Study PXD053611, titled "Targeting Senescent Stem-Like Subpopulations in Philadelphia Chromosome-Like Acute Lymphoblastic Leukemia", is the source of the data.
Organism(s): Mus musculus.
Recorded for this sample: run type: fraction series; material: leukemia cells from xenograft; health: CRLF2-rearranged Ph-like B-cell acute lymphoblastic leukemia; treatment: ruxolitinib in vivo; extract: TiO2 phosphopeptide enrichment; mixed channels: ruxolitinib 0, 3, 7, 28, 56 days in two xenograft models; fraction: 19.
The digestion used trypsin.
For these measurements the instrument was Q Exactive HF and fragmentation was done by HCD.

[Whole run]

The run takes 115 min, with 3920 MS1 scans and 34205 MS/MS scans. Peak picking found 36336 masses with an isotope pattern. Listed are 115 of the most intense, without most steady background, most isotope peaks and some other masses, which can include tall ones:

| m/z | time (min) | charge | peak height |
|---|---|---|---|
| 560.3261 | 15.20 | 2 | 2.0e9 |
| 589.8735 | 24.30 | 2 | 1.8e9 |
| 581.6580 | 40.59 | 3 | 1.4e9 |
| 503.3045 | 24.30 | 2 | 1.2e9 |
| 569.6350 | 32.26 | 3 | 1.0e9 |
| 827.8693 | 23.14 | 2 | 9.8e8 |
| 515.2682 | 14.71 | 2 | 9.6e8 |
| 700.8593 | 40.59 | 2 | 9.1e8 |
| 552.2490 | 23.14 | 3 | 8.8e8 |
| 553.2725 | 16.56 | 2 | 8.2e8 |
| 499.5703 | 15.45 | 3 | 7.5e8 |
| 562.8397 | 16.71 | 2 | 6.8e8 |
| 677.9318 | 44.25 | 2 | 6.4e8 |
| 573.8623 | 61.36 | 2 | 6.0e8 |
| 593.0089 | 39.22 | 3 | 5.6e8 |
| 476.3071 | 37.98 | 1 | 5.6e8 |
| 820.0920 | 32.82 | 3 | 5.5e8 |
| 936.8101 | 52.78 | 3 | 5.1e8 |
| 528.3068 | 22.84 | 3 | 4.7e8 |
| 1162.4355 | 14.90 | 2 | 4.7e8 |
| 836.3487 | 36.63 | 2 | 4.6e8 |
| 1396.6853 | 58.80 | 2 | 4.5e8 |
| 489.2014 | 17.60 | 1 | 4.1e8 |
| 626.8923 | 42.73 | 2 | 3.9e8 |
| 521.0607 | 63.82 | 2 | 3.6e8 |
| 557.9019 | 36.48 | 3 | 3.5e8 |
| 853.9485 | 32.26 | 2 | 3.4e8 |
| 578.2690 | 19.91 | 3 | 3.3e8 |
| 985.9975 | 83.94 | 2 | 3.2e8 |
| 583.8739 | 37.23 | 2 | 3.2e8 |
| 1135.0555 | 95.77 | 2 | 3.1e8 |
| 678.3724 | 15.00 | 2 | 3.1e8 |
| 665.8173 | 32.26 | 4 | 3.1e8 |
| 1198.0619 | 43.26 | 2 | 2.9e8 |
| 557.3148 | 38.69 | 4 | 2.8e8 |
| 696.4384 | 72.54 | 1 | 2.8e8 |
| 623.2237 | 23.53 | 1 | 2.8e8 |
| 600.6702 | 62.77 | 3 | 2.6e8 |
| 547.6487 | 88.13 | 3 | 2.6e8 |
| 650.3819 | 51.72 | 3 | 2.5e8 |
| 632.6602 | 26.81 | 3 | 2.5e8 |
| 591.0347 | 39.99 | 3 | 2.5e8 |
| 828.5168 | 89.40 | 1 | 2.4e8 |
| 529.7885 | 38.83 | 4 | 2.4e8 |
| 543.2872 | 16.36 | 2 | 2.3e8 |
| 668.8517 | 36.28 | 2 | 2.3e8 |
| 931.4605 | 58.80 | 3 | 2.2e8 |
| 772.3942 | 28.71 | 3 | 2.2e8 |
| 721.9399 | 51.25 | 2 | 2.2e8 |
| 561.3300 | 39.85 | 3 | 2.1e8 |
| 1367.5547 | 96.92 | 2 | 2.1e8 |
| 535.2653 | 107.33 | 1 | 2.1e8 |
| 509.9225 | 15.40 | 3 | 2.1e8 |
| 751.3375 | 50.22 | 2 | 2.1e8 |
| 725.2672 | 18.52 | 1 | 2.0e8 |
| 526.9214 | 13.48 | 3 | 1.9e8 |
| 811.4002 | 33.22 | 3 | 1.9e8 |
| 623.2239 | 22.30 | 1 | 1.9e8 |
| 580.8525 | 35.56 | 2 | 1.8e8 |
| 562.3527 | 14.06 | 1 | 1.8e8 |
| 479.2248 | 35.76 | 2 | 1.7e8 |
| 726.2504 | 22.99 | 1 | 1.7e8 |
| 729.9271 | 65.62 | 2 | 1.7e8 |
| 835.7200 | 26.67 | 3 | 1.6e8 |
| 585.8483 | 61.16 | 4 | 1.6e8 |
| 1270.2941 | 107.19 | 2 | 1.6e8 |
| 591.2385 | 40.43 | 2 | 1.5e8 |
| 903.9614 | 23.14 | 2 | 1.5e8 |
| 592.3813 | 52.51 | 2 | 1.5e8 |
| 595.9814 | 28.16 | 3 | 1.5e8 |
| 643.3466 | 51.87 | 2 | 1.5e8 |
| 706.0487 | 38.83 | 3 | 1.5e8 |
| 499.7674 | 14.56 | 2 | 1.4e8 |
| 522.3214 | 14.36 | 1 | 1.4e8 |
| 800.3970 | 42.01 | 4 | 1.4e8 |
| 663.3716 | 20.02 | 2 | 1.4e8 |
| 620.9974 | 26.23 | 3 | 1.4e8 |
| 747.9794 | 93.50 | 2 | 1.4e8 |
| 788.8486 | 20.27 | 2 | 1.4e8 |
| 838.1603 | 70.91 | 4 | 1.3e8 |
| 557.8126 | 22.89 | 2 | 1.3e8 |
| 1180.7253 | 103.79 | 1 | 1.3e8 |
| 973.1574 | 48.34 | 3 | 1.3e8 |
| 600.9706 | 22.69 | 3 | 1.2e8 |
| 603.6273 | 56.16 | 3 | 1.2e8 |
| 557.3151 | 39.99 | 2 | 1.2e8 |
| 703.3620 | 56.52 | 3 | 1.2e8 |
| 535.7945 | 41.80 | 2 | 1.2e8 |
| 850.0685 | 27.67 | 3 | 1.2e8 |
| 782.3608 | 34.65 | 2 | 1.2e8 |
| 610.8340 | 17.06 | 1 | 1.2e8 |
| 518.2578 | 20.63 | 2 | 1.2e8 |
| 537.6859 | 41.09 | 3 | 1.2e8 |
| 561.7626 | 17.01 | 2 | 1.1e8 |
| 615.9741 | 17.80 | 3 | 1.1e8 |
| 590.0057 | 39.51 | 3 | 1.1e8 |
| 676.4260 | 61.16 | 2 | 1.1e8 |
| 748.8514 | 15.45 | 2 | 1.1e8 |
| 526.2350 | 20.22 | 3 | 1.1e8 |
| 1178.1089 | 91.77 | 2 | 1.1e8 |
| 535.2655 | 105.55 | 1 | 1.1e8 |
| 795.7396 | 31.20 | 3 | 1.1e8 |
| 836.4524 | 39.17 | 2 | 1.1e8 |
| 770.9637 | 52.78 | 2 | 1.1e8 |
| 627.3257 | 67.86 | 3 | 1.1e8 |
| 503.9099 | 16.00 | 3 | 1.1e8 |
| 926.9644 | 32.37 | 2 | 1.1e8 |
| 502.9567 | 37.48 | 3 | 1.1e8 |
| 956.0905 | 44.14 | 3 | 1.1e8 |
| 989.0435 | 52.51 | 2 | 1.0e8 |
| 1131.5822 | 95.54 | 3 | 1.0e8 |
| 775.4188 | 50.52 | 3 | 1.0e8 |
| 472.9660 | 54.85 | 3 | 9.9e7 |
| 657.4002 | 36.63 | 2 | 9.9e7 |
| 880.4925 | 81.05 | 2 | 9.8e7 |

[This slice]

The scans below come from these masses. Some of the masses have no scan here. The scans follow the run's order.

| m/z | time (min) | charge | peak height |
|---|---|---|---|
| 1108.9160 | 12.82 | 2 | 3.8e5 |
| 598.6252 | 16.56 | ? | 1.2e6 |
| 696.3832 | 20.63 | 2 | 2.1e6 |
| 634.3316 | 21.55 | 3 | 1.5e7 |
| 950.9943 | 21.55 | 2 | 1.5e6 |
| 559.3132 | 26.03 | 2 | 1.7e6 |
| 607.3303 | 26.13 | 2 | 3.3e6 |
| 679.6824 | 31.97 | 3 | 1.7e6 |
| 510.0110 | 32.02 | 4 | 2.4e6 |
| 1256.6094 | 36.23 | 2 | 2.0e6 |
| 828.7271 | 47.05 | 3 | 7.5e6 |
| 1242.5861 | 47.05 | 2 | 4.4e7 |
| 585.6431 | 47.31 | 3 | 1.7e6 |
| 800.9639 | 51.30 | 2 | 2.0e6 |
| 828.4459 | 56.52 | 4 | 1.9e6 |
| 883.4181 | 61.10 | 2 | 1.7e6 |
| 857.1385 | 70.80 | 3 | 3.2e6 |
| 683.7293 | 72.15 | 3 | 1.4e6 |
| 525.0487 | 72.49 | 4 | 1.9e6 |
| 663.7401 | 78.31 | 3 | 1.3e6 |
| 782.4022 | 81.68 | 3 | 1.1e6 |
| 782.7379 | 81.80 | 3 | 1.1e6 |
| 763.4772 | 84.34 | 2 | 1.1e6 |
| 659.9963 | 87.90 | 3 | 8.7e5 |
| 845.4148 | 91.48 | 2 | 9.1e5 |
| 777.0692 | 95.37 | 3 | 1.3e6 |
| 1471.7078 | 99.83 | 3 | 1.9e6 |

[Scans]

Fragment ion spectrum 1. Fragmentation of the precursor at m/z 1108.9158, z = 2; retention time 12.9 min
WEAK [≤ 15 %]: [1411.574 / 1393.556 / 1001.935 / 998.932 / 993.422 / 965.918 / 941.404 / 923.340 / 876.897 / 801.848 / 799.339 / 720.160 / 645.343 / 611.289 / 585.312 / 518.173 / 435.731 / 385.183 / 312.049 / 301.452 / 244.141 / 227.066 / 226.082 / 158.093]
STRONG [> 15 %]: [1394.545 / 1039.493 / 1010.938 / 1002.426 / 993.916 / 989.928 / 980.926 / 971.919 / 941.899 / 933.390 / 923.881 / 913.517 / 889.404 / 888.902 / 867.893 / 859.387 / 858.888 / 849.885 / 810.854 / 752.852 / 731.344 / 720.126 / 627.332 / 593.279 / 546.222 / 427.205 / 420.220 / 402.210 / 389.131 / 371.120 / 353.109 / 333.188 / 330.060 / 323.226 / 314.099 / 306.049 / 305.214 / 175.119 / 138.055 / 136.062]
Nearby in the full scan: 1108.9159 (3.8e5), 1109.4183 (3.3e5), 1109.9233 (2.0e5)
Explained peaks:
* 175.119 = y1 +R
* 333.188 = y3 +AS
* 389.131 = b4
* 518.173 = b5 +E
* 923.340 = b8 +QNY
* 1394.545 = b12
* 158.093 = y1-NH3
* 244.141 = y2-H2O
* 402.210 = y4-H3PO4
* 227.066 = b2-H2O
* 314.099 = b3-H2O
* 371.120 = b4-H2O
Putative peptide: (ac)-SDSGEQNYGERES(ph)RS(ph)ASR
Estimated probability: 0.55
Other candidates: (ac)-SDSGEQNYGERES(ph)RSAS(ph)R - 0.10; (ac)-SDSGEQNY(ph)GERES(ph)RSASR - 0.10; something else - 0.25
Positional isomers that this scan does not fully resolve.

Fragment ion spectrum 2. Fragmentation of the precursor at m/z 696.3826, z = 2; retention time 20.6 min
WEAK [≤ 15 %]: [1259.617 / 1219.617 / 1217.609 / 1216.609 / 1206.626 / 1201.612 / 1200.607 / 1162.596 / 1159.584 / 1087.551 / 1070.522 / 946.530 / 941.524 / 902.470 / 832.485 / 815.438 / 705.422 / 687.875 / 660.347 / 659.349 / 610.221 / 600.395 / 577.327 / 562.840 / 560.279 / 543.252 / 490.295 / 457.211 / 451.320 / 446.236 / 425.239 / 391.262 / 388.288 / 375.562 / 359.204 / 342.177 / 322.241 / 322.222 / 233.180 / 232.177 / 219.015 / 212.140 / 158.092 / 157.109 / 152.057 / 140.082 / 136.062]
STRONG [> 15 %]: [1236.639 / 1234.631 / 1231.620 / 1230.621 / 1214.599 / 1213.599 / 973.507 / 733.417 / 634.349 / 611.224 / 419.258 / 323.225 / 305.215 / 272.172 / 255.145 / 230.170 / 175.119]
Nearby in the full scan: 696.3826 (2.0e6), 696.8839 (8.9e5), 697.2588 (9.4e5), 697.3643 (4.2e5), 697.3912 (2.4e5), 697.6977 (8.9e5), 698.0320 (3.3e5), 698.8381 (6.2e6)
Explained peaks:
* 175.119 = y1 +R
* 272.172 = y2 +P
* 359.204 = y3 +S
* 446.236 = y4 +S
* 560.279 = y5 +N
* 659.349 = y6 +V
* 815.438 = y8 +GV
* 902.470 = y9 +S
* 973.507 = y10 +A
* 419.258 = b1 +(tmtpro)-N
* 490.295 = b2 +A
* 577.327 = b3 +S
* 634.349 = b4 +G
* 733.417 = b5 +V
* 832.485 = b6 +V
* 946.530 = b7 +N
* 157.109 = y1-H2O
* 158.092 = y1-NH3
* 255.145 = y2-NH3
* 342.177 = y3-NH3
* 543.252 = y5-NH3
* 391.262 = a1
* 705.422 = a5
* 687.875 = p-NH3++
* 305.215 = tag ion
Putative peptide: (tmtpro)-NASGVVNSSPR
Estimated probability: 0.99
Other candidates: n/a

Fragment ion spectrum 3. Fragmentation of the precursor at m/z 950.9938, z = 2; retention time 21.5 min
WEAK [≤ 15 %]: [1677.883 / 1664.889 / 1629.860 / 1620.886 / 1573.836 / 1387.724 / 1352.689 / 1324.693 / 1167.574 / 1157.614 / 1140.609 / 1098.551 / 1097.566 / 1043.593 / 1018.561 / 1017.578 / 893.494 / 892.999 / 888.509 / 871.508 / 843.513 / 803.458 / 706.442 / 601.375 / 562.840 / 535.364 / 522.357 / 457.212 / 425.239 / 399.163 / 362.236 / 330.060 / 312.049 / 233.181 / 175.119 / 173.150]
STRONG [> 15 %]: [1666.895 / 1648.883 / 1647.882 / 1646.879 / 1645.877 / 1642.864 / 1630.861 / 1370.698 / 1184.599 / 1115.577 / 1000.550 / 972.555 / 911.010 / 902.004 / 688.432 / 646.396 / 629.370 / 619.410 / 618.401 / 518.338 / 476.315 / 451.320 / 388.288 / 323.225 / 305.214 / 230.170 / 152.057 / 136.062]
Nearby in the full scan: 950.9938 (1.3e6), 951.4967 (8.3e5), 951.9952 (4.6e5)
Explained peaks:
* 451.320 = y1 +K(tmtpro)
* 522.357 = y2 +A
* 619.410 = y3 +P
* 362.236 = b1 +(tmtpro)-G
* 518.338 = b2 +R
* 646.396 = b3 +Q
* 871.508 = b6 +PGA
* 1000.550 = b7 +E
* 1115.577 = b8 +D
* 688.432 = y4-H3PO4
* 803.458 = y5-H3PO4
* 1157.614 = y9-H3PO4
* 629.370 = b3-NH3
* 1097.566 = b8-H2O
* 1098.551 = b8-NH3
* 1184.599 = b9-H3PO4
* 1352.689 = b11-H3PO4
* 618.401 = a3
* 843.513 = a6
* 972.555 = a7
* 902.004 = p-H3PO4++
* 305.214 = tag ion
Putative peptide: (tmtpro)-GRQPGAEDS(ph)PAK(tmtpro)
Estimated probability: 0.99
Other candidates: n/a

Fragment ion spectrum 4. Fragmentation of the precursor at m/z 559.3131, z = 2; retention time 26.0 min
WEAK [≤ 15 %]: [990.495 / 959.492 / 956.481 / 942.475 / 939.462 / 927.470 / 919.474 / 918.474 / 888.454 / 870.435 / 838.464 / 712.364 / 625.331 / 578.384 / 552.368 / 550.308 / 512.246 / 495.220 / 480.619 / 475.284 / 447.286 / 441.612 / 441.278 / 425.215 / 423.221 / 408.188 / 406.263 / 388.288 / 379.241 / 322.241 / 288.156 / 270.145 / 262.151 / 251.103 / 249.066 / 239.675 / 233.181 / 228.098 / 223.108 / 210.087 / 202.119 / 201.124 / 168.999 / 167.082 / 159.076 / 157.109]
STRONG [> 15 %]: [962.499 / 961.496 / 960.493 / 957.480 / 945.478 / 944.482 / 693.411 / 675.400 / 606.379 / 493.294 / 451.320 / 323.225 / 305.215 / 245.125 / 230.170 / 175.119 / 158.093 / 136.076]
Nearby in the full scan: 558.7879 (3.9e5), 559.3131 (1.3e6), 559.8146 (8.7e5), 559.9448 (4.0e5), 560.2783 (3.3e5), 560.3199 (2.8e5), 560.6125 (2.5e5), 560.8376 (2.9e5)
Explained peaks:
* 175.119 = y1 +R
* 262.151 = y2 +S
* 425.215 = y3 +Y
* 512.246 = y4 +S
* 625.331 = y5 +L
* 712.364 = y6 +S
* 406.263 = b1 +(tmtpro)-T
* 493.294 = b2 +S
* 606.379 = b3 +L
* 693.411 = b4 +S
* 157.109 = y1-H2O
* 158.093 = y1-NH3
* 245.125 = y2-NH3
* 408.188 = y3-NH3
* 495.220 = y4-NH3
* 475.284 = b2-H2O
* 675.400 = b4-H2O
* 838.464 = b5-H2O
* 578.384 = a3
* 550.308 = p-H2O++
* 201.124 = internal SL
* 223.108 = internal SY-CO
* 251.103 = internal SY
* 270.145 = internal SLS-H2O
* 288.156 = internal SLS
* 136.076 = imm(Y)
* 305.215 = tag ion
Putative peptide: (tmtpro)-TSLSYSR
Estimated probability: 0.99
Other candidates: n/a

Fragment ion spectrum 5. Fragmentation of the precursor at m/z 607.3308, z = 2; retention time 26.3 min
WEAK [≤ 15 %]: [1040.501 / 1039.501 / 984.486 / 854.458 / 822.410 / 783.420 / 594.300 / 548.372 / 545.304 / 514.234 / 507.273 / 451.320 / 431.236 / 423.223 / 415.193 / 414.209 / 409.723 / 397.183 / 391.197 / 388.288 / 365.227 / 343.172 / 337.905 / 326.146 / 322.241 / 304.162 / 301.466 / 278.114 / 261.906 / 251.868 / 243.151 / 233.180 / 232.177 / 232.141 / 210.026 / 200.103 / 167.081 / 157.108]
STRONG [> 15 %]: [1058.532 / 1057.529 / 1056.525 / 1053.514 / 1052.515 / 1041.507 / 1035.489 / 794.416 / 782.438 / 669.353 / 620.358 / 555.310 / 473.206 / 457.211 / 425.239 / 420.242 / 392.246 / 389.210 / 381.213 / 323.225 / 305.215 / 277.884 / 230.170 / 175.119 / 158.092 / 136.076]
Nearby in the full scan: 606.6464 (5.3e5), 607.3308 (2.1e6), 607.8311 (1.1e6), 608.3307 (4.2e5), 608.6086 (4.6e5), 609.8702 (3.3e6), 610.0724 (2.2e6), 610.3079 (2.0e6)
Explained peaks:
* 175.119 = y1 +R
* 304.162 = y2 +E
* 545.304 = y4 +LQ
* 822.410 = y6 +YN
* 392.246 = b1 +(tmtpro)-S
* 555.310 = b2 +Y
* 669.353 = b3 +N
* 782.438 = b4 +L
* 157.108 = y1-H2O
* 158.092 = y1-NH3
* 414.209 = y3-H2O
* 415.193 = y3-NH3
* 391.197 = internal YNL
* 136.076 = imm(Y)
* 305.215 = tag ion
Putative peptide: (tmtpro)-SYNLQER
Estimated probability: 0.90
Other candidates: n/a

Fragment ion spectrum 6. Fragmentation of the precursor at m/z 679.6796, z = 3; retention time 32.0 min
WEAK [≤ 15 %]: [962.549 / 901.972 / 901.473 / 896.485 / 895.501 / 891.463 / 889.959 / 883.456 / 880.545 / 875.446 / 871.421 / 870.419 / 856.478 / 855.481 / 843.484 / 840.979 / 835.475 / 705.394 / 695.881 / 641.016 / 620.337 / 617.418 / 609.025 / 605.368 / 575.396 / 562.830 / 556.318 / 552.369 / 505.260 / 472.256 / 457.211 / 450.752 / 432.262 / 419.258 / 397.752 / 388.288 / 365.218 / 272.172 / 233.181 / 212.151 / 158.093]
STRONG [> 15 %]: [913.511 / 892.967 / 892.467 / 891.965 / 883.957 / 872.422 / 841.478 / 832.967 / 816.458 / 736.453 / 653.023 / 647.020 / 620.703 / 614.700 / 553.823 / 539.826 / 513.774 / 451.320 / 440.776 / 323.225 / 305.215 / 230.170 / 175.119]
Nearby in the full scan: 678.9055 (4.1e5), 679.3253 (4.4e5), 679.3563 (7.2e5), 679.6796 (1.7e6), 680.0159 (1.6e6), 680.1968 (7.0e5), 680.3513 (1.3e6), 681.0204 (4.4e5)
Explained peaks:
* 175.119 = y1 +R
* 620.337 = y6
* 816.458 = y8 +PV
* 913.511 = y9 +P
* 419.258 = b1 +(tmtpro)-N
* 556.318 = b2 +H
* 472.256 = b6++
* 158.093 = y1-NH3
* 895.501 = y9-H2O
* 896.485 = y9-NH3
* 513.774 = b7-H3PO4++
* 695.881 = b11-H3PO4++
* 647.020 = p-H3PO4+++
* 365.218 = internal PPVA
* 305.215 = tag ion
Putative peptide: (tmtpro)-NHSGSRT(ph)PPVALSSSR
Estimated probability: 0.98
Other candidates: n/a

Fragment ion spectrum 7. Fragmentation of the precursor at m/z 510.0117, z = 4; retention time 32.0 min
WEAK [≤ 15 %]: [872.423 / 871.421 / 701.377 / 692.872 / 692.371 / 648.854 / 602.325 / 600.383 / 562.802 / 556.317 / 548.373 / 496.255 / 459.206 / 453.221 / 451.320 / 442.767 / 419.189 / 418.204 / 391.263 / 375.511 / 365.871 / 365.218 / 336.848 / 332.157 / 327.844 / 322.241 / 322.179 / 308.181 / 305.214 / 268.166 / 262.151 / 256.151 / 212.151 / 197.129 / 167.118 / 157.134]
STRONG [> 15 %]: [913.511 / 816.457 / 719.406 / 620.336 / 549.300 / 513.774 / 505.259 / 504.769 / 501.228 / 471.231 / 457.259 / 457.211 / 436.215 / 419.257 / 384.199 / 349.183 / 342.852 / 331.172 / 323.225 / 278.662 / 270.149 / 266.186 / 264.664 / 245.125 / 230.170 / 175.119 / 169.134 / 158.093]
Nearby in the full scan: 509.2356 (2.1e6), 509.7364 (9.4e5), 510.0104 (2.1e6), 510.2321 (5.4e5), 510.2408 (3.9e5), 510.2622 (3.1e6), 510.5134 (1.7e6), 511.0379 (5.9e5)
The same neutral mass as scan 6, in a different charge state and at about the same time. Shared peaks include that scan's b1, b2, y1, y6, y8 and y9.
Explained peaks:
* 175.119 = y1 +R
* 262.151 = y2 +S
* 349.183 = y3 +S
* 436.215 = y4 +S
* 549.300 = y5 +L
* 620.336 = y6 +A
* 719.406 = y7 +V
* 816.457 = y8 +P
* 913.511 = y9 +P
* 457.259 = y9++
* 419.257 = b1 +(tmtpro)-N
* 556.317 = b2 +H
* 278.662 = b2++
* 322.179 = b3++ +S
* 375.511 = b7+++
* 158.093 = y1-NH3
* 245.125 = y2-NH3
* 331.172 = y3-H2O
* 332.157 = y3-NH3
* 418.204 = y4-H2O
* 419.189 = y4-NH3
* 602.325 = y6-H2O
* 648.854 = y13-H3PO4++
* 692.371 = y14-H3PO4++
* 270.149 = b2-NH3++
* 513.774 = b7-H3PO4++
* 391.263 = a1
* 169.134 = internal PV-CO
* 197.129 = internal PV
* 268.166 = internal PVA
* 365.218 = internal PPVA
* 305.214 = tag ion
* 692.872 = y14-H3PO4++ M+1
Putative peptide: (tmtpro)-NHSGSRT(ph)PPVALSSSR
Estimated probability: 0.75
Other candidates: (tmtpro)-NHSGS(ph)RTPPVALSSSR - 0.20
Positional isomers that this scan does not fully resolve.

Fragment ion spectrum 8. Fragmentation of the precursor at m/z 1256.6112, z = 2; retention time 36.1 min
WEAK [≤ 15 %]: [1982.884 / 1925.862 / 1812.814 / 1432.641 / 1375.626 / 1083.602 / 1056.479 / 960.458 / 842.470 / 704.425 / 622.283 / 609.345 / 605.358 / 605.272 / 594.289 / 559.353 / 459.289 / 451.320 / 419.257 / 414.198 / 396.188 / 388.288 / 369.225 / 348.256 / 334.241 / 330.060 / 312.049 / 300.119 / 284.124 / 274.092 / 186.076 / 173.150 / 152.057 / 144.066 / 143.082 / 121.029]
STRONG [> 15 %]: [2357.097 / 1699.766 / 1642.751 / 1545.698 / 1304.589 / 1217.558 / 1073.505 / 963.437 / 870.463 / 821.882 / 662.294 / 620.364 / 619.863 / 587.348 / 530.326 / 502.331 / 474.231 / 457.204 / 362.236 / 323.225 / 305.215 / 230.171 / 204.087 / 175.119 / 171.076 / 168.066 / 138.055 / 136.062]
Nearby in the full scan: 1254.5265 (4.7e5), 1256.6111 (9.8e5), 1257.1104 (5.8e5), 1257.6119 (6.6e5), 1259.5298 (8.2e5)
Explained peaks:
* 175.119 = y1 +R
* 474.231 = y4 +P(ox)GE
* 605.272 = y5 +M
* 662.294 = y6 +G
* 960.458 = y9 +GLQ
* 1073.505 = y10 +P(ox)
* 1217.558 = y12 +GS
* 1304.589 = y13 +S
* 1375.626 = y14 +A
* 1432.641 = y15 +G
* 1545.698 = y16 +P(ox)
* 1642.751 = y17 +P
* 821.882 = y17++
* 1699.766 = y18 +G
* 1812.814 = y19 +P(ox)
* 1925.862 = y20 +P(ox)
* 963.437 = y20++
* 1982.884 = y21 +G
* 362.236 = b1 +(tmtpro)-G
* 459.289 = b2 +P
* 530.326 = b3 +A
* 587.348 = b4 +G
* 870.463 = b7 +P(ox)P(ox)G
* 457.204 = y4-NH3
* 1056.479 = y10-NH3
* 334.241 = a1
* 502.331 = a3
* 559.353 = a4
* 842.470 = a7
* 143.082 = internal GP(ox)-CO
* 171.076 = internal GP(ox)
* 284.124 = internal GP(ox)P(ox)
* 300.119 = internal P(ox)GE
* 305.215 = tag ion
Putative peptide: (tmtpro)-GPAGP(ox)P(ox)GPP(ox)GASGSP(ox)GLQGMP(ox)GER
Estimated probability: 0.75
Other candidates: something else - 0.25

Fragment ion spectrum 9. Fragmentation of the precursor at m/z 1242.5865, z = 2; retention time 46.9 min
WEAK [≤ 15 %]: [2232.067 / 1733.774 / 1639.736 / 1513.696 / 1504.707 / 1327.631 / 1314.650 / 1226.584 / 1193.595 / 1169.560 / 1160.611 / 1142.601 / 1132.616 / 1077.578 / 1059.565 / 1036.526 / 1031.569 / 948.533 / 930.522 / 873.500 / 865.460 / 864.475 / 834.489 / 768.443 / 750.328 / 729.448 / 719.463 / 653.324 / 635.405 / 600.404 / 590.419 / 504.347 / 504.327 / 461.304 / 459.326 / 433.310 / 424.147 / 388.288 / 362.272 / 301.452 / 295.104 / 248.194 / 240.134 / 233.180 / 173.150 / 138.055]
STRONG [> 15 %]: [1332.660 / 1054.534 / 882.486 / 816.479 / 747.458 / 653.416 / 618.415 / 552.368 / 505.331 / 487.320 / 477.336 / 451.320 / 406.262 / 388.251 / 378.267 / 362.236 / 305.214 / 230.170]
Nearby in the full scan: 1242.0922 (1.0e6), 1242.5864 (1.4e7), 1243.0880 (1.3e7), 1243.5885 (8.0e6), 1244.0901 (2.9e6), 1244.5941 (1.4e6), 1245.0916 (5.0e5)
Explained peaks:
* 451.320 = y1 +K(tmtpro)
* 552.368 = y2 +T
* 653.416 = y3 +T
* 768.443 = y4 +D
* 882.486 = y5 +N
* 1054.534 = y7 +GD
* 1169.560 = y8 +D
* 1226.584 = y9 +G
* 1327.631 = y10 +T
* 1513.696 = y12 +GE
* 406.262 = b1 +(tmtpro)-T
* 505.331 = b2 +V
* 618.415 = b3 +L
* 747.458 = b4 +E
* 433.310 = y1-H2O
* 635.405 = y3-H2O
* 864.475 = y5-H2O
* 865.460 = y5-NH3
* 1036.526 = y7-H2O
* 1639.736 = y14-H3PO4
* 487.320 = b2-H2O
* 600.404 = b3-H2O
* 729.448 = b4-H2O
* 816.479 = b5-H3PO4
* 873.500 = b6-H3PO4
* 930.522 = b7-H3PO4
* 1059.565 = b8-H3PO4
* 1160.611 = b9-H3PO4
* 1332.660 = b11-H3PO4
* 1504.707 = b13-H3PO4
* 1733.774 = b15-H3PO4
* 378.267 = a1
* 477.336 = a2
* 590.419 = a3
* 719.463 = a4
* 1193.595 = p-H3PO4++
* 305.214 = tag ion
Putative peptide: (tmtpro)-TVLES(ph)GGETGDGDNDTTK(tmtpro)
Estimated probability: 0.90
Other candidates: (tmtpro)-TVLESGGET(ph)GDGDNDTTK(tmtpro) - 0.10
Positional isomers that this scan does not fully resolve.

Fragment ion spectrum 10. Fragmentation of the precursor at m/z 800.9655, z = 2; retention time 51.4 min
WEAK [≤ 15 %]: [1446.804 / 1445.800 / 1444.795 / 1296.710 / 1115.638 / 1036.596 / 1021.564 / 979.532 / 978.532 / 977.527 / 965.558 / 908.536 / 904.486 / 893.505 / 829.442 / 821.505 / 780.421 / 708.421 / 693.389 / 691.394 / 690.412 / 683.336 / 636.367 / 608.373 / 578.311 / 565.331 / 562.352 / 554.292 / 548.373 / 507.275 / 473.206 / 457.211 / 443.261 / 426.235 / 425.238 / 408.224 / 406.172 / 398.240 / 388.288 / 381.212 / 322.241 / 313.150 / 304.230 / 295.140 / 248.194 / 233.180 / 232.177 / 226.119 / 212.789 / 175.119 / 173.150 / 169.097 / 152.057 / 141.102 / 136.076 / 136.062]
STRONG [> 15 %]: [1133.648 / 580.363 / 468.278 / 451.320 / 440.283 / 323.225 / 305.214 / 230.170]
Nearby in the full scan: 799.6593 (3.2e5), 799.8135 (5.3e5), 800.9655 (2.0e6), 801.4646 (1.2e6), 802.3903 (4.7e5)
Explained peaks:
* 451.320 = y1 +K(tmtpro)
* 580.363 = y2 +E
* 708.421 = y3 +Q
* 821.505 = y4 +L
* 908.536 = y5 +S
* 965.558 = y6 +G
* 1036.596 = y7 +A
* 1133.648 = y8 +P
* 468.278 = b1 +(tmtpro)-Y
* 565.331 = b2 +P
* 636.367 = b3 +A
* 693.389 = b4 +G
* 780.421 = b5 +S
* 893.505 = b6 +L
* 1021.564 = b7 +Q
* 562.352 = y2-H2O
* 690.412 = y3-H2O
* 691.394 = y3-NH3
* 1115.638 = y8-H2O
* 440.283 = a1
* 608.373 = a3
* 141.102 = internal PA-CO
* 169.097 = internal PA
* 226.119 = internal PAG
* 313.150 = internal PAGS
* 426.235 = internal PAGSL
* 554.292 = internal PAGSLQ
* 136.076 = imm(Y)
* 305.214 = tag ion
Putative peptide: (tmtpro)-YPAGSLQEK(tmtpro)
Estimated probability: 0.99
Other candidates: n/a

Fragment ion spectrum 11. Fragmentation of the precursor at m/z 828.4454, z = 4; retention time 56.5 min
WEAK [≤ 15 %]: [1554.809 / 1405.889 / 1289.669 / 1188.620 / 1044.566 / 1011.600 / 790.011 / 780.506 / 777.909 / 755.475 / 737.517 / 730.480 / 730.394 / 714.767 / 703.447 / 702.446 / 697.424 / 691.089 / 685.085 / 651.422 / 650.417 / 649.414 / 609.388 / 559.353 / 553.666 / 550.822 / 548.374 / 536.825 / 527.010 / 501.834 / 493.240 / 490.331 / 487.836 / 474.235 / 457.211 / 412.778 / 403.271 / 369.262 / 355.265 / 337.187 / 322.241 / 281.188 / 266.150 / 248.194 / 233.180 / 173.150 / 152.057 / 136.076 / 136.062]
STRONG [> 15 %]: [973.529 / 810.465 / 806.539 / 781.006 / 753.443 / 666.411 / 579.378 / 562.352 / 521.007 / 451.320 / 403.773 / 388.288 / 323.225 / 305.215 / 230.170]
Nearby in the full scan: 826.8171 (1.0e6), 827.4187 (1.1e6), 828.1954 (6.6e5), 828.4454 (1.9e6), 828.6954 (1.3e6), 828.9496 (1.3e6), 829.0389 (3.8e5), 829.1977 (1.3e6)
Explained peaks:
* 451.320 = y1 +K(tmtpro)
* 579.378 = y2 +Q
* 666.411 = y3 +S
* 753.443 = y4 +S
* 810.465 = y5 +G
* 973.529 = y6 +Y
* 1044.566 = y7 +A
* 1188.620 = y9 +GS
* 1289.669 = y10 +T
* 1554.809 = y13 +PPA
* 777.909 = y13++
* 737.517 = b1 +(tmtpro)-K(tmtpro)
* 369.262 = b1++
* 550.822 = b4++ +S(ph)PV
* 562.352 = y2-NH3
* 806.539 = b2-H3PO4
* 403.773 = b2-H3PO4++
* 501.834 = b4-H3PO4++
* 266.150 = internal PPA
* 490.331 = internal GK(tmtpro)
* 136.076 = imm(Y)
* 305.215 = tag ion
Putative peptide: (tmtpro)-K(tmtpro)S(ph)PVGK(tmtpro)S(ph)PPATGSAYGSSQK(tmtpro)
Estimated probability: 0.99
Other candidates: n/a

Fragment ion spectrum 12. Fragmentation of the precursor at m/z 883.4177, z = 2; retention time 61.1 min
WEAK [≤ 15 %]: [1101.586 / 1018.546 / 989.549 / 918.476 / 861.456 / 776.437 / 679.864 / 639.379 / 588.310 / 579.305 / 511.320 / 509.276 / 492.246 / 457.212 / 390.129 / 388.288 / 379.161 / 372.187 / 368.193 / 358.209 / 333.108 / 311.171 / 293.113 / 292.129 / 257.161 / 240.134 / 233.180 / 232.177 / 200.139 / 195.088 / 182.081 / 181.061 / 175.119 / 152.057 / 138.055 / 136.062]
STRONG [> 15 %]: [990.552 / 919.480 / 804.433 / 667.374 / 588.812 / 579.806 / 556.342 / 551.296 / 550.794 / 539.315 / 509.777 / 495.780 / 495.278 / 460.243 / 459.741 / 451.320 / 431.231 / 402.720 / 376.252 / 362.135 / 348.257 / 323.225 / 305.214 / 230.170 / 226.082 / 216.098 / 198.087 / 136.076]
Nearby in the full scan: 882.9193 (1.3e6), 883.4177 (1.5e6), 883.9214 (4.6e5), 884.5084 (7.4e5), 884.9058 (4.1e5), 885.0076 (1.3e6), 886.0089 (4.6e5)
Explained peaks:
* 182.081 = y1 +Y
* 376.252 = b1 +(tmtpro)-A
* 539.315 = b2 +Y
* 667.374 = b3 +Q
* 804.433 = b4 +H
* 861.456 = b5 +G
* 918.476 = b6 +G
* 459.741 = b6++
* 509.276 = b7++ +V
* 588.310 = b9++ +TG
* 292.129 = y2-H2O
* 293.113 = y2-NH3
* 379.161 = y3-H3PO4
* 492.246 = y4-H3PO4
* 550.794 = b8-H2O++
* 579.305 = b9-H2O++
* 348.257 = a1
* 511.320 = a2
* 639.379 = a3
* 776.437 = a4
* 195.088 = internal HG
* 136.076 = imm(Y)
* 305.214 = tag ion
* 460.243 = b6++ M+1
* 509.777 = b7++ M+1
* 551.296 = b8-H2O++ M+1
* 579.806 = b9-H2O++ M+1
* 588.812 = b9++ M+1
* 919.480 = b6 M+1
Putative peptide: (tmtpro)-AYQHGGVTGLS(ph)QY picked at isotope +1
Estimated probability: 0.60
Other candidates: (tmtpro)-AYQHGGVT(ph)GLSQY picked at isotope +1 - 0.35
Positional isomers that this scan does not fully resolve.

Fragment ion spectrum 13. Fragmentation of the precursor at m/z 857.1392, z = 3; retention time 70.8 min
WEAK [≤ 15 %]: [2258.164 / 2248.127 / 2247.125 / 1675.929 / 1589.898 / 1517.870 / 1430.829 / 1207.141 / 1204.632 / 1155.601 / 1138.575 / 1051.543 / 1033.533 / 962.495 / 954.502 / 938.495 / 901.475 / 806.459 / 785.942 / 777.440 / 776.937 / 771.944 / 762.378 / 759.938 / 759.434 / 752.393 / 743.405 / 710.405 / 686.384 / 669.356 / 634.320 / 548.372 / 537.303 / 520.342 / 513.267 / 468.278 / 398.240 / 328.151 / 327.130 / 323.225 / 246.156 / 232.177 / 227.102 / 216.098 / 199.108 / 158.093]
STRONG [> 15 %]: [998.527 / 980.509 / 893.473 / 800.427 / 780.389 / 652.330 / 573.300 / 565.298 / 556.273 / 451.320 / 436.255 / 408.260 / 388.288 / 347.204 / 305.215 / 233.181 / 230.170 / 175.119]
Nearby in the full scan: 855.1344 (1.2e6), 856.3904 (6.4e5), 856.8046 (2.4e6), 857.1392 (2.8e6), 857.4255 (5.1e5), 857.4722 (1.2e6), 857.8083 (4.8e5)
Explained peaks:
* 175.119 = y1 +R
* 246.156 = y2 +A
* 347.204 = y3 +T
* 468.278 = b1 +(tmtpro)-Y
* 158.093 = y1-NH3
* 305.215 = tag ion
Putative peptide: (tmtpro)-YVETPRVHISSVRSGYSTAR
Estimated probability: 0.20
Other candidates: (tmtpro)-TPAQYDASELK(tmtpro)ASM(ox)K(tmtpro) picked at isotope +1 - 0.10; something else - 0.70
Different peptides fit this precursor.

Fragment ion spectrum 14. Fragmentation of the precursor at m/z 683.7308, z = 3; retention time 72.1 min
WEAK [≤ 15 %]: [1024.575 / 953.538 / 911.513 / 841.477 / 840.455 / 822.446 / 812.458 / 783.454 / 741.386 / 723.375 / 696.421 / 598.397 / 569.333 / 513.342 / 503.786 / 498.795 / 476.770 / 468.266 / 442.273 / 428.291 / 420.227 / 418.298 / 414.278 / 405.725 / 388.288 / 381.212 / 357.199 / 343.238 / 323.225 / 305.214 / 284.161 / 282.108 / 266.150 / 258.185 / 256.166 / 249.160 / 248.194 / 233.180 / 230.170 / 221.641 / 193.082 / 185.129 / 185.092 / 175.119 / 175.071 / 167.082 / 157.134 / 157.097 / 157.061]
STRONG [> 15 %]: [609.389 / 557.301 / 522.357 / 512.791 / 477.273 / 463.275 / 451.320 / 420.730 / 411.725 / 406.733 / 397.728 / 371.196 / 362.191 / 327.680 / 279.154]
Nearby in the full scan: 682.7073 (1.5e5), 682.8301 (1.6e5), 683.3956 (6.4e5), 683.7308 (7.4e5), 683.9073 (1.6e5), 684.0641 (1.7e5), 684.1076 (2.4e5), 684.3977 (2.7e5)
Explained peaks:
* 451.320 = y1 +K(tmtpro)
* 522.357 = y2 +A
* 609.389 = y3 +S
* 696.421 = y4 +S
* 783.454 = y5 +S
* 911.513 = y7 +AG
* 442.273 = b1 +(tmtpro)-H
* 221.641 = b1++
* 557.301 = b2 +D
* 279.154 = b2++
* 327.680 = b3++ +P
* 741.386 = b4 +S
* 371.196 = b4++
* 840.455 = b5 +V
* 420.730 = b5++
* 953.538 = b6 +I
* 477.273 = b6++
* 1024.575 = b7 +A
* 512.791 = b7++
* 569.333 = b8++ +I
* 723.375 = b4-H2O
* 362.191 = b4-H2O++
* 822.446 = b5-H2O
* 411.725 = b5-H2O++
* 468.266 = b6-H2O++
* 503.786 = b7-H2O++
* 414.278 = a1
* 812.458 = a5
* 157.061 = internal SS-H2O
* 157.097 = internal PS-CO
* 157.134 = internal IA-CO
* 167.082 = internal PS-H2O
* 175.071 = internal SS
* 185.092 = internal PS
* 185.129 = internal IA
* 256.166 = internal AIA
* 266.150 = internal PSV-H2O
* 284.161 = internal PSV
* 305.214 = tag ion
Putative peptide: (tmtpro)-HDPSVIAIAGSSSAK(tmtpro) picked at isotope +1
Estimated probability: 0.99
Other candidates: n/a

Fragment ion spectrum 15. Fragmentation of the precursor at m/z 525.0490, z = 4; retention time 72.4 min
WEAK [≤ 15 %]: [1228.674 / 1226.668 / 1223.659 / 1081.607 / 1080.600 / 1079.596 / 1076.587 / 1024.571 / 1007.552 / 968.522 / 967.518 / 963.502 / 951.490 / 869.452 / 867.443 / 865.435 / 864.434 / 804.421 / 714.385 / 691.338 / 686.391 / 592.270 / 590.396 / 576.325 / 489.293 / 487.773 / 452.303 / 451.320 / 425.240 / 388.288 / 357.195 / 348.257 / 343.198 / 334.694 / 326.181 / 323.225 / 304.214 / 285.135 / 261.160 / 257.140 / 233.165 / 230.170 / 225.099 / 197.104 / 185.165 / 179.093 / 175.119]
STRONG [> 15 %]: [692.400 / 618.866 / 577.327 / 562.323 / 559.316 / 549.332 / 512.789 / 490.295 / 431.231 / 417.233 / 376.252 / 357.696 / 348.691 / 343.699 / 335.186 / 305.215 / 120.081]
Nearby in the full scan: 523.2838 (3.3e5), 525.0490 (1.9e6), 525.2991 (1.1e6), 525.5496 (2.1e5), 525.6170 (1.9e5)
Explained peaks:
* 451.320 = y1 +K(tmtpro)
* 304.214 = y2++ +R
* 1024.571 = y7
* 512.789 = y7++
* 562.323 = y8++ +V
* 618.866 = y9++ +L
* 692.400 = y10++ +F
* 376.252 = b1 +(tmtpro)-A
* 490.295 = b2 +N
* 577.327 = b3 +S
* 714.385 = b4 +H
* 357.696 = b4++
* 431.231 = b5++ +F
* 487.773 = b6++ +L
* 590.396 = y2-NH3
* 425.240 = y5-NH3++
* 1007.552 = y7-NH3
* 559.316 = b3-H2O
* 348.691 = b4-H2O++
* 348.257 = a1
* 549.332 = a3
* 686.391 = a4
* 197.104 = internal SH-CO
* 225.099 = internal SH
* 233.165 = internal FL-CO
* 257.140 = internal HF-CO
* 261.160 = internal FL
* 285.135 = internal HF
* 120.081 = imm(F)
* 305.215 = tag ion
Putative peptide: (tmtpro)-ANSHFLVSAGSDRK(tmtpro)
Estimated probability: 0.99
Other candidates: n/a

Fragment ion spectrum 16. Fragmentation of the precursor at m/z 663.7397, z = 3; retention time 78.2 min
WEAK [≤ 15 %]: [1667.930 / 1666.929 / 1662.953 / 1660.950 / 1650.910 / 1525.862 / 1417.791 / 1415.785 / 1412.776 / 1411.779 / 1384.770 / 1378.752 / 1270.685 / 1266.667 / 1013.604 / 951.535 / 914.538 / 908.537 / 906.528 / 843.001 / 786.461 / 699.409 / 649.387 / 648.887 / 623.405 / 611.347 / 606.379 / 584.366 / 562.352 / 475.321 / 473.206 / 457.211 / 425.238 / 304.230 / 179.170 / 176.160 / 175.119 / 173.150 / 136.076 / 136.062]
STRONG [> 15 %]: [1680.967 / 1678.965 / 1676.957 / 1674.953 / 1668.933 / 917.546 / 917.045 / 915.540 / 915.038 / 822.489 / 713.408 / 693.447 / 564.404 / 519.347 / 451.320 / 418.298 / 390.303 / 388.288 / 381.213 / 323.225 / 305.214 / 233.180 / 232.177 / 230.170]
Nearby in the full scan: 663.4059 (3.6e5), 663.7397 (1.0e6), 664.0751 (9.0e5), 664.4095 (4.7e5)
Explained peaks:
* 451.320 = y1 +K(tmtpro)
* 564.404 = y2 +I
* 693.447 = y3 +E
* 822.489 = y4 +E
* 951.535 = y5 +E
* 606.379 = b3 +(tmtpro)-STL
* 584.366 = b5++ +K(tmtpro)E
* 648.887 = b6++ +E
* 713.408 = b7++ +E
* 305.214 = tag ion
* 649.387 = b6++ M+1
Putative peptide: (tmtpro)-STLK(tmtpro)EEEIK(tmtpro)
Estimated probability: 0.99
Other candidates: n/a

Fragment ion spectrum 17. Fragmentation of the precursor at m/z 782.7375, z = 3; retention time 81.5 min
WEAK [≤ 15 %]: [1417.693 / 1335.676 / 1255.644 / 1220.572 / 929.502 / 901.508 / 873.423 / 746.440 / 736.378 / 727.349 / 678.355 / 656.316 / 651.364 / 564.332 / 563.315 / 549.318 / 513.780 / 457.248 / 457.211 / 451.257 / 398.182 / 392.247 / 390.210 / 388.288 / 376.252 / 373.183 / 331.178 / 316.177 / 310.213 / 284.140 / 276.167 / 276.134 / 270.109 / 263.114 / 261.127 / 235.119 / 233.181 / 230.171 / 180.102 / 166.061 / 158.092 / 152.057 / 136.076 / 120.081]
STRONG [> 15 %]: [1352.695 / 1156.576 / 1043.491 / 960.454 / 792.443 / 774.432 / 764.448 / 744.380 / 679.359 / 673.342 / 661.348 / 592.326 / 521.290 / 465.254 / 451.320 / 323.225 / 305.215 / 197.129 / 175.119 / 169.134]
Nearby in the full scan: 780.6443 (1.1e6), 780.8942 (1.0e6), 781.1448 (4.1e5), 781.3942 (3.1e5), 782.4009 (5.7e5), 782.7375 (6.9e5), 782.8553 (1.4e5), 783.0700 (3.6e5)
Explained peaks:
* 175.119 = y1 +R
* 276.167 = y2 +T
* 390.210 = y3 +N
* 673.342 = y5 +PW
* 744.380 = y6 +A
* 873.423 = y7 +E
* 960.454 = y8 +S
* 1220.572 = y10 +LM(ox)
* 392.247 = b1 +(tmtpro)-S
* 521.290 = b2 +E
* 592.326 = b3 +A
* 679.359 = b4 +S
* 792.443 = b5 +L
* 929.502 = b6 +H
* 465.254 = b6++
* 513.780 = b7++ +P
* 563.315 = b8++ +V
* 158.092 = y1-NH3
* 373.183 = y3-NH3
* 656.316 = y5-NH3
* 727.349 = y6-NH3
* 1043.491 = y9-CH4SO
* 1156.576 = y10-CH4SO
* 1255.644 = y11-CH4SO
* 1352.695 = y12-CH4SO
* 661.348 = b4-H2O
* 774.432 = b5-H2O
* 564.332 = a3
* 651.364 = a4
* 764.448 = a5
* 901.508 = a6
* 169.134 = internal PV-CO
* 197.129 = internal PV
* 235.119 = internal HP
* 261.127 = internal LM(ox)
* 284.140 = internal PW
* 310.213 = internal PVL
* 398.182 = internal PWN
* 457.248 = internal PVLM(ox)
* 305.215 = tag ion
Putative peptide: (tmtpro)-SEASLHPVLM(ox)SEAPWNTR picked at isotope +1
Estimated probability: 0.99
Other candidates: n/a

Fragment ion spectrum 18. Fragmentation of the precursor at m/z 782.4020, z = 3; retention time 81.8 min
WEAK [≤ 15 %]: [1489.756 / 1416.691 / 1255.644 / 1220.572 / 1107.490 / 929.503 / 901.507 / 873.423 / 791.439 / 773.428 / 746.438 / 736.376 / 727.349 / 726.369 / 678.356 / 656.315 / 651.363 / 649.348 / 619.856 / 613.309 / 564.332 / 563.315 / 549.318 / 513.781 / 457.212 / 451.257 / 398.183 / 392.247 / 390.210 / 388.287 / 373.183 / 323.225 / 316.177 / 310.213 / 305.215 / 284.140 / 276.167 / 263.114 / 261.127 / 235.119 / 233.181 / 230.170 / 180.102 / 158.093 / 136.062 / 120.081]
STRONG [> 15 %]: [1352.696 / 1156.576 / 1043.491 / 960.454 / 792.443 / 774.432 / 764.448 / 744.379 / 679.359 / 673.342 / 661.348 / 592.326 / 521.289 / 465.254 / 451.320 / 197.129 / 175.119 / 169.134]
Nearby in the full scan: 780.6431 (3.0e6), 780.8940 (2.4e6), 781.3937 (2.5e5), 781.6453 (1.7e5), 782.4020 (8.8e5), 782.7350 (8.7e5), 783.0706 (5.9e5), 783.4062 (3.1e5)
Explained peaks:
* 175.119 = y1 +R
* 276.167 = y2 +T
* 390.210 = y3 +N
* 673.342 = y5 +PW
* 744.379 = y6 +A
* 873.423 = y7 +E
* 960.454 = y8 +S
* 1107.490 = y9 +M(ox)
* 1220.572 = y10 +L
* 1416.691 = y12 +PV
* 392.247 = b1 +(tmtpro)-S
* 521.289 = b2 +E
* 592.326 = b3 +A
* 679.359 = b4 +S
* 792.443 = b5 +L
* 929.503 = b6 +H
* 465.254 = b6++
* 513.781 = b7++ +P
* 563.315 = b8++ +V
* 619.856 = b9++ +L
* 158.093 = y1-NH3
* 373.183 = y3-NH3
* 656.315 = y5-NH3
* 726.369 = y6-H2O
* 727.349 = y6-NH3
* 1043.491 = y9-CH4SO
* 1156.576 = y10-CH4SO
* 1255.644 = y11-CH4SO
* 1352.696 = y12-CH4SO
* 1489.756 = y13-CH4SO
* 661.348 = b4-H2O
* 774.432 = b5-H2O
* 564.332 = a3
* 651.363 = a4
* 764.448 = a5
* 901.507 = a6
* 169.134 = internal PV-CO
* 197.129 = internal PV
* 235.119 = internal HP
* 261.127 = internal LM(ox)
* 284.140 = internal PW
* 310.213 = internal PVL
* 398.183 = internal PWN
* 305.215 = tag ion
Putative peptide: (tmtpro)-SEASLHPVLM(ox)SEAPWNTR
Estimated probability: 0.99
Other candidates: n/a

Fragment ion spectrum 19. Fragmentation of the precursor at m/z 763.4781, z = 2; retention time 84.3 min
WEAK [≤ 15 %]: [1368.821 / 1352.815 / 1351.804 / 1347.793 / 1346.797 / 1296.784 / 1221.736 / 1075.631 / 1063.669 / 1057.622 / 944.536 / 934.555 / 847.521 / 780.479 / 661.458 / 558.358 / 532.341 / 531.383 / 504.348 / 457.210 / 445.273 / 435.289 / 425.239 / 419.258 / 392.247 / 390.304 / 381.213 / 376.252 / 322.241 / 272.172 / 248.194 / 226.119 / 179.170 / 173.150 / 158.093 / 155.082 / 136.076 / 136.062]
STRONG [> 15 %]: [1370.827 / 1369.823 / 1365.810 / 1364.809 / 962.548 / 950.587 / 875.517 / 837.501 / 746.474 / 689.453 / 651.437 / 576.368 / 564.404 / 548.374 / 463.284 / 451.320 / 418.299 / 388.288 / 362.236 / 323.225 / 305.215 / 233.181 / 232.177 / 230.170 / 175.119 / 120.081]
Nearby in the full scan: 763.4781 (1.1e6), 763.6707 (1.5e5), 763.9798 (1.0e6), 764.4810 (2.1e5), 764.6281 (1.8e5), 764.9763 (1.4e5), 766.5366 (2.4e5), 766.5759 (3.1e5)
Explained peaks:
* 451.320 = y1 +K(tmtpro)
* 564.404 = y2 +L
* 651.437 = y3 +S
* 780.479 = y4 +E
* 837.501 = y5 +G
* 419.258 = y5++
* 950.587 = y6 +L
* 1063.669 = y7 +L
* 532.341 = y7++
* 362.236 = b1 +(tmtpro)-G
* 463.284 = b2 +T
* 576.368 = b3 +L
* 689.453 = b4 +L
* 746.474 = b5 +G
* 875.517 = b6 +E
* 962.548 = b7 +S
* 1075.631 = b8 +L
* 445.273 = b2-H2O
* 558.358 = b3-H2O
* 944.536 = b7-H2O
* 1057.622 = b8-H2O
* 435.289 = a2
* 548.374 = a3
* 661.458 = a4
* 847.521 = a6
* 934.555 = a7
* 305.215 = tag ion
Putative peptide: (tmtpro)-GTLLGESLK(tmtpro)
Estimated probability: 0.99
Other candidates: n/a

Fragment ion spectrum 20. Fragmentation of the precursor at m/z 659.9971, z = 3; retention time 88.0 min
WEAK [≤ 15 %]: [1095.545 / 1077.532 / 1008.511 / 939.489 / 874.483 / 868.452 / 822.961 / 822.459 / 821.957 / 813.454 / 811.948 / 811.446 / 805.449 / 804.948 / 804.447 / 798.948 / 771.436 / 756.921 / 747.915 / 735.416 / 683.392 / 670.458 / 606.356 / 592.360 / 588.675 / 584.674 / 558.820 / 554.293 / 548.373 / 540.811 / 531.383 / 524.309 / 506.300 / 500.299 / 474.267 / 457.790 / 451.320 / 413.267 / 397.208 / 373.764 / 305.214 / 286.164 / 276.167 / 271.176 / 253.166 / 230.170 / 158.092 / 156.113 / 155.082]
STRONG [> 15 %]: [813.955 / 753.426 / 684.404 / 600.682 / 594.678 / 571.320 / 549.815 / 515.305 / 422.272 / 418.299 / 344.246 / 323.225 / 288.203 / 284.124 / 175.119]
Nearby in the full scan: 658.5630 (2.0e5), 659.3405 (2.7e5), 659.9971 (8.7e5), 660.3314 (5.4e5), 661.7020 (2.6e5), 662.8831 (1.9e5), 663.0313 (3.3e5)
Explained peaks:
* 175.119 = y1 +R
* 288.203 = y2 +L
* 474.267 = y4 +GE
* 571.320 = y5 +P
* 286.164 = y5++
* 684.404 = y6 +L
* 418.299 = b1 +(tmtpro)-L
* 531.383 = b2 +L
* 344.246 = b3++ +R
* 158.092 = y1-NH3
* 271.176 = y2-NH3
* 554.293 = y5-NH3
* 753.426 = y7-H3PO4
* 868.452 = y8-H3PO4
* 939.489 = y9-H3PO4
* 670.458 = b3-NH3
* 422.272 = b5-H3PO4++
* 457.790 = b6-H3PO4++
* 515.305 = b7-H3PO4++
* 155.082 = internal PG
* 284.124 = internal PGE
* 397.208 = internal LPGE
* 305.214 = tag ion
Putative peptide: (tmtpro)-LLRSS(ph)ADS(ph)LPGELR
Estimated probability: 0.60
Other candidates: (tmtpro)-LLRS(ph)SADS(ph)LPGELR - 0.35
Positional isomers that this scan does not fully resolve.

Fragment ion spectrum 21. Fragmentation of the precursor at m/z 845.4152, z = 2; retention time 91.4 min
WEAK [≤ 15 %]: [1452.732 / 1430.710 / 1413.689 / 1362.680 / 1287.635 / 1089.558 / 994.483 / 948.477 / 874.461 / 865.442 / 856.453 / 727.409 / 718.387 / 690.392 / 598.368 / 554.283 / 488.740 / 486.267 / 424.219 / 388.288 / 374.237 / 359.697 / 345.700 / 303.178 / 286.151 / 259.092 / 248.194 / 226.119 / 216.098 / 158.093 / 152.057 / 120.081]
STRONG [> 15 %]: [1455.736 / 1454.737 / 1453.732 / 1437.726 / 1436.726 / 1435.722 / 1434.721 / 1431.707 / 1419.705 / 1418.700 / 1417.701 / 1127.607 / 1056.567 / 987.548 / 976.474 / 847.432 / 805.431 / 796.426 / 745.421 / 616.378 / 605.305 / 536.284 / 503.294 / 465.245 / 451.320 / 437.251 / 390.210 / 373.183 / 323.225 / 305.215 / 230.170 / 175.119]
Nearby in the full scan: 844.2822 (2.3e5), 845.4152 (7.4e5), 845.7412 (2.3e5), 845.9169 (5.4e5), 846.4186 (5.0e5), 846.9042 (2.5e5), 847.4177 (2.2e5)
Explained peaks:
* 175.119 = y1 +R
* 303.178 = y2 +Q
* 390.210 = y3 +S
* 503.294 = y4 +L
* 616.378 = y5 +I
* 745.421 = y6 +E
* 874.461 = y7 +E
* 987.548 = y8 +L
* 465.245 = b1 +(tmtpro)-C(cam)
* 536.284 = b2 +A
* 158.093 = y1-NH3
* 286.151 = y2-NH3
* 373.183 = y3-NH3
* 486.267 = y4-NH3
* 598.368 = y5-H2O
* 727.409 = y6-H2O
* 856.453 = y7-H2O
* 1056.567 = y9-H3PO4
* 1127.607 = y10-H3PO4
* 605.305 = b3-H3PO4
* 718.387 = b4-H3PO4
* 847.432 = b5-H3PO4
* 976.474 = b6-H3PO4
* 1089.558 = b7-H3PO4
* 437.251 = a1
* 796.426 = p-H3PO4++
* 216.098 = internal SQ
* 259.092 = internal EE
* 305.215 = tag ion
Putative peptide: (tmtpro)-C(cam)AS(ph)LEEILSQR
Estimated probability: 0.99
Other candidates: n/a

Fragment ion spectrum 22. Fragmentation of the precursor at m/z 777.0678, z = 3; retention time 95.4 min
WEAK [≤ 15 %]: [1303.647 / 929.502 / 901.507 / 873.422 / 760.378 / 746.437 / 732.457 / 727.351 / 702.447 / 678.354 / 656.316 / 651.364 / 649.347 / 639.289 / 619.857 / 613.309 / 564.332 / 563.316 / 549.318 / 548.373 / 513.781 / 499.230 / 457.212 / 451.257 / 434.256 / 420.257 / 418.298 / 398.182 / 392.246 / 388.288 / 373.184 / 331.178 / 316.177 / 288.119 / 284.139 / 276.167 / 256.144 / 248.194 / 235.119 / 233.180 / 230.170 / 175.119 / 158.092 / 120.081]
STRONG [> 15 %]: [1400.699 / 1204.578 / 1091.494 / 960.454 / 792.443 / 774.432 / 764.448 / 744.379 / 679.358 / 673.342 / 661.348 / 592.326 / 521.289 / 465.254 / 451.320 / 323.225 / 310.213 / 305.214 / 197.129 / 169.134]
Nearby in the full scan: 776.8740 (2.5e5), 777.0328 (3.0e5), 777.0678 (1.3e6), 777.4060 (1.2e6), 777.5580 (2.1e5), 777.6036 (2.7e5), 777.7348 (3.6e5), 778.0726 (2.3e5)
Relative to scan 18, the neutral mass is about 16.00 Da lighter. The peaks in common include scan 18's b8++, b9++, y1, y2, y5, y6, y7 and y8. Moved by the same mass: that scan's y9 to 1091.494, y10 to 1204.578, y12 to 1400.699.
Explained peaks:
* 175.119 = y1 +R
* 276.167 = y2 +T
* 673.342 = y5 +PWN
* 744.379 = y6 +A
* 873.422 = y7 +E
* 960.454 = y8 +S
* 1091.494 = y9 +M
* 1204.578 = y10 +L
* 1303.647 = y11 +V
* 1400.699 = y12 +P
* 392.246 = b1 +(tmtpro)-S
* 521.289 = b2 +E
* 592.326 = b3 +A
* 679.358 = b4 +S
* 792.443 = b5 +L
* 929.502 = b6 +H
* 465.254 = b6++
* 513.781 = b7++ +P
* 563.316 = b8++ +V
* 619.857 = b9++ +L
* 158.092 = y1-NH3
* 373.184 = y3-NH3
* 656.316 = y5-NH3
* 727.351 = y6-NH3
* 760.378 = y13-H2O++
* 661.348 = b4-H2O
* 774.432 = b5-H2O
* 564.332 = a3
* 651.364 = a4
* 764.448 = a5
* 901.507 = a6
* 169.134 = internal PV-CO
* 197.129 = internal PV
* 235.119 = internal HP
* 256.144 = internal PW-CO
* 284.139 = internal PW
* 288.119 = internal EAS
* 310.213 = internal PVL
* 398.182 = internal PWN
* 499.230 = internal PWNT
* 305.214 = tag ion
Putative peptide: (tmtpro)-SEASLHPVLMSEAPWNTR
Estimated probability: 0.99
Other candidates: n/a

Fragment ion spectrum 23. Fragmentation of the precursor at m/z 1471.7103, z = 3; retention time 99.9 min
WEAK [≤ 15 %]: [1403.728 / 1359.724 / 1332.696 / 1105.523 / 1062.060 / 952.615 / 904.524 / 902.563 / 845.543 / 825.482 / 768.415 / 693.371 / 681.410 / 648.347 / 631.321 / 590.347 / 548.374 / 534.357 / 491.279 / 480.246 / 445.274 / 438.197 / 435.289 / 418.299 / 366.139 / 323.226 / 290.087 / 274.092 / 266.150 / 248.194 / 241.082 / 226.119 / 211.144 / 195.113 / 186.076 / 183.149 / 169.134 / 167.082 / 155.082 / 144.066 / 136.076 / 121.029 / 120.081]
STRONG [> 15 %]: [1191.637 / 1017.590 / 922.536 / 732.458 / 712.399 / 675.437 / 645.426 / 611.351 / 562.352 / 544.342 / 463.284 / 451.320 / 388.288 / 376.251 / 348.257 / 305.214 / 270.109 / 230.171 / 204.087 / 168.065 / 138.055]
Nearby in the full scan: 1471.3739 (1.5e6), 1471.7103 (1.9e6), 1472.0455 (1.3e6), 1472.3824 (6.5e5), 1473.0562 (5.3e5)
Explained peaks:
* 451.320 = y1 +K(tmtpro)
* 611.351 = y2 +C(cam)
* 712.399 = y3 +T
* 825.482 = y4 +L
* 922.536 = y5 +P
* 1191.637 = y8 +PGD
* 1359.724 = y10 +PA
* 376.251 = b1 +(tmtpro)-A
* 463.284 = b2 +S
* 562.352 = b3 +V
* 675.437 = b4 +L
* 732.458 = b5 +G
* 845.543 = b6 +L
* 902.563 = b7 +G
* 1017.590 = b8 +D
* 1332.696 = b11 +GEE
* 1403.728 = b12 +A
* 904.524 = y5-H2O
* 445.274 = b2-H2O
* 544.342 = b3-H2O
* 348.257 = a1
* 435.289 = a2
* 534.357 = a3
* 155.082 = internal PG
* 183.149 = internal PL-CO
* 195.113 = internal PP
* 211.144 = internal PL
* 226.119 = internal APG
* 266.150 = internal APP
* 270.109 = internal PGD
* 438.197 = internal PAPGD
* 480.246 = internal PGDPL
* 305.214 = tag ion
Putative peptide: (tmtpro)-ASVLGLGDGEEAAPPLRS(ph)DPEGGDS(ph)PLPAPGDPLTC(cam)K(tmtpro) picked at isotope +2
Estimated probability: 0.90
Other candidates: n/a

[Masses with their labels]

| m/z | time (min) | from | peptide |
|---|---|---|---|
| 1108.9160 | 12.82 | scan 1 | (ac)-SDSGEQNYGERES(ph)RS(ph)ASR (uncertain) |
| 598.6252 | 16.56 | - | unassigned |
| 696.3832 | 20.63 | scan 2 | (tmtpro)-NASGVVNSSPR |
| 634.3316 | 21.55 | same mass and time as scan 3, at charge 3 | (tmtpro)-GRQPGAEDS(ph)PAK(tmtpro) |
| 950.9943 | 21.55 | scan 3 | (tmtpro)-GRQPGAEDS(ph)PAK(tmtpro) |
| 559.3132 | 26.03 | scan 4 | (tmtpro)-TSLSYSR |
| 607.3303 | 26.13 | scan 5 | (tmtpro)-SYNLQER |
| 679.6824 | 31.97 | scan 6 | (tmtpro)-NHSGSRT(ph)PPVALSSSR |
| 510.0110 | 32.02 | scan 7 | (tmtpro)-NHSGSRT(ph)PPVALSSSR (site uncertain) |
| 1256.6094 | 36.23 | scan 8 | (tmtpro)-GPAGP(ox)P(ox)GPP(ox)GASGSP(ox)GLQGMP(ox)GER (uncertain) |
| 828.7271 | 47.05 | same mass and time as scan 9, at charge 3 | (tmtpro)-TVLES(ph)GGETGDGDNDTTK(tmtpro) (site uncertain) |
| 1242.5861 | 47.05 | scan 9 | (tmtpro)-TVLES(ph)GGETGDGDNDTTK(tmtpro) (site uncertain) |
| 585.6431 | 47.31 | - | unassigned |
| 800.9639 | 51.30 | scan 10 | (tmtpro)-YPAGSLQEK(tmtpro) |
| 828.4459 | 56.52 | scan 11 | (tmtpro)-K(tmtpro)S(ph)PVGK(tmtpro)S(ph)PPATGSAYGSSQK(tmtpro) |
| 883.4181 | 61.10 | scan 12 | (tmtpro)-AYQHGGVTGLS(ph)QY picked at isotope +1 (site uncertain) |
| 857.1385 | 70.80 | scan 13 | (tmtpro)-YVETPRVHISSVRSGYSTAR (only a guess) |
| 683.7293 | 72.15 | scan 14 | (tmtpro)-HDPSVIAIAGSSSAK(tmtpro) picked at isotope +1 |
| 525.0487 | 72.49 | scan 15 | (tmtpro)-ANSHFLVSAGSDRK(tmtpro) |
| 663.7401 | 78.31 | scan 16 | (tmtpro)-STLK(tmtpro)EEEIK(tmtpro) |
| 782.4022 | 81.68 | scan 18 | (tmtpro)-SEASLHPVLM(ox)SEAPWNTR |
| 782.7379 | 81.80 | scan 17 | (tmtpro)-SEASLHPVLM(ox)SEAPWNTR picked at isotope +1 |
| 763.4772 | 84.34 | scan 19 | (tmtpro)-GTLLGESLK(tmtpro) |
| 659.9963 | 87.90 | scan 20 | (tmtpro)-LLRSS(ph)ADS(ph)LPGELR (site uncertain) |
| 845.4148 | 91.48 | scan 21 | (tmtpro)-C(cam)AS(ph)LEEILSQR |
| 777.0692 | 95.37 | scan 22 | (tmtpro)-SEASLHPVLMSEAPWNTR |
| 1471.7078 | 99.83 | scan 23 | (tmtpro)-ASVLGLGDGEEAAPPLRS(ph)DPEGGDS(ph)PLPAPGDPLTC(cam)K(tmtpro) picked at isotope +2 |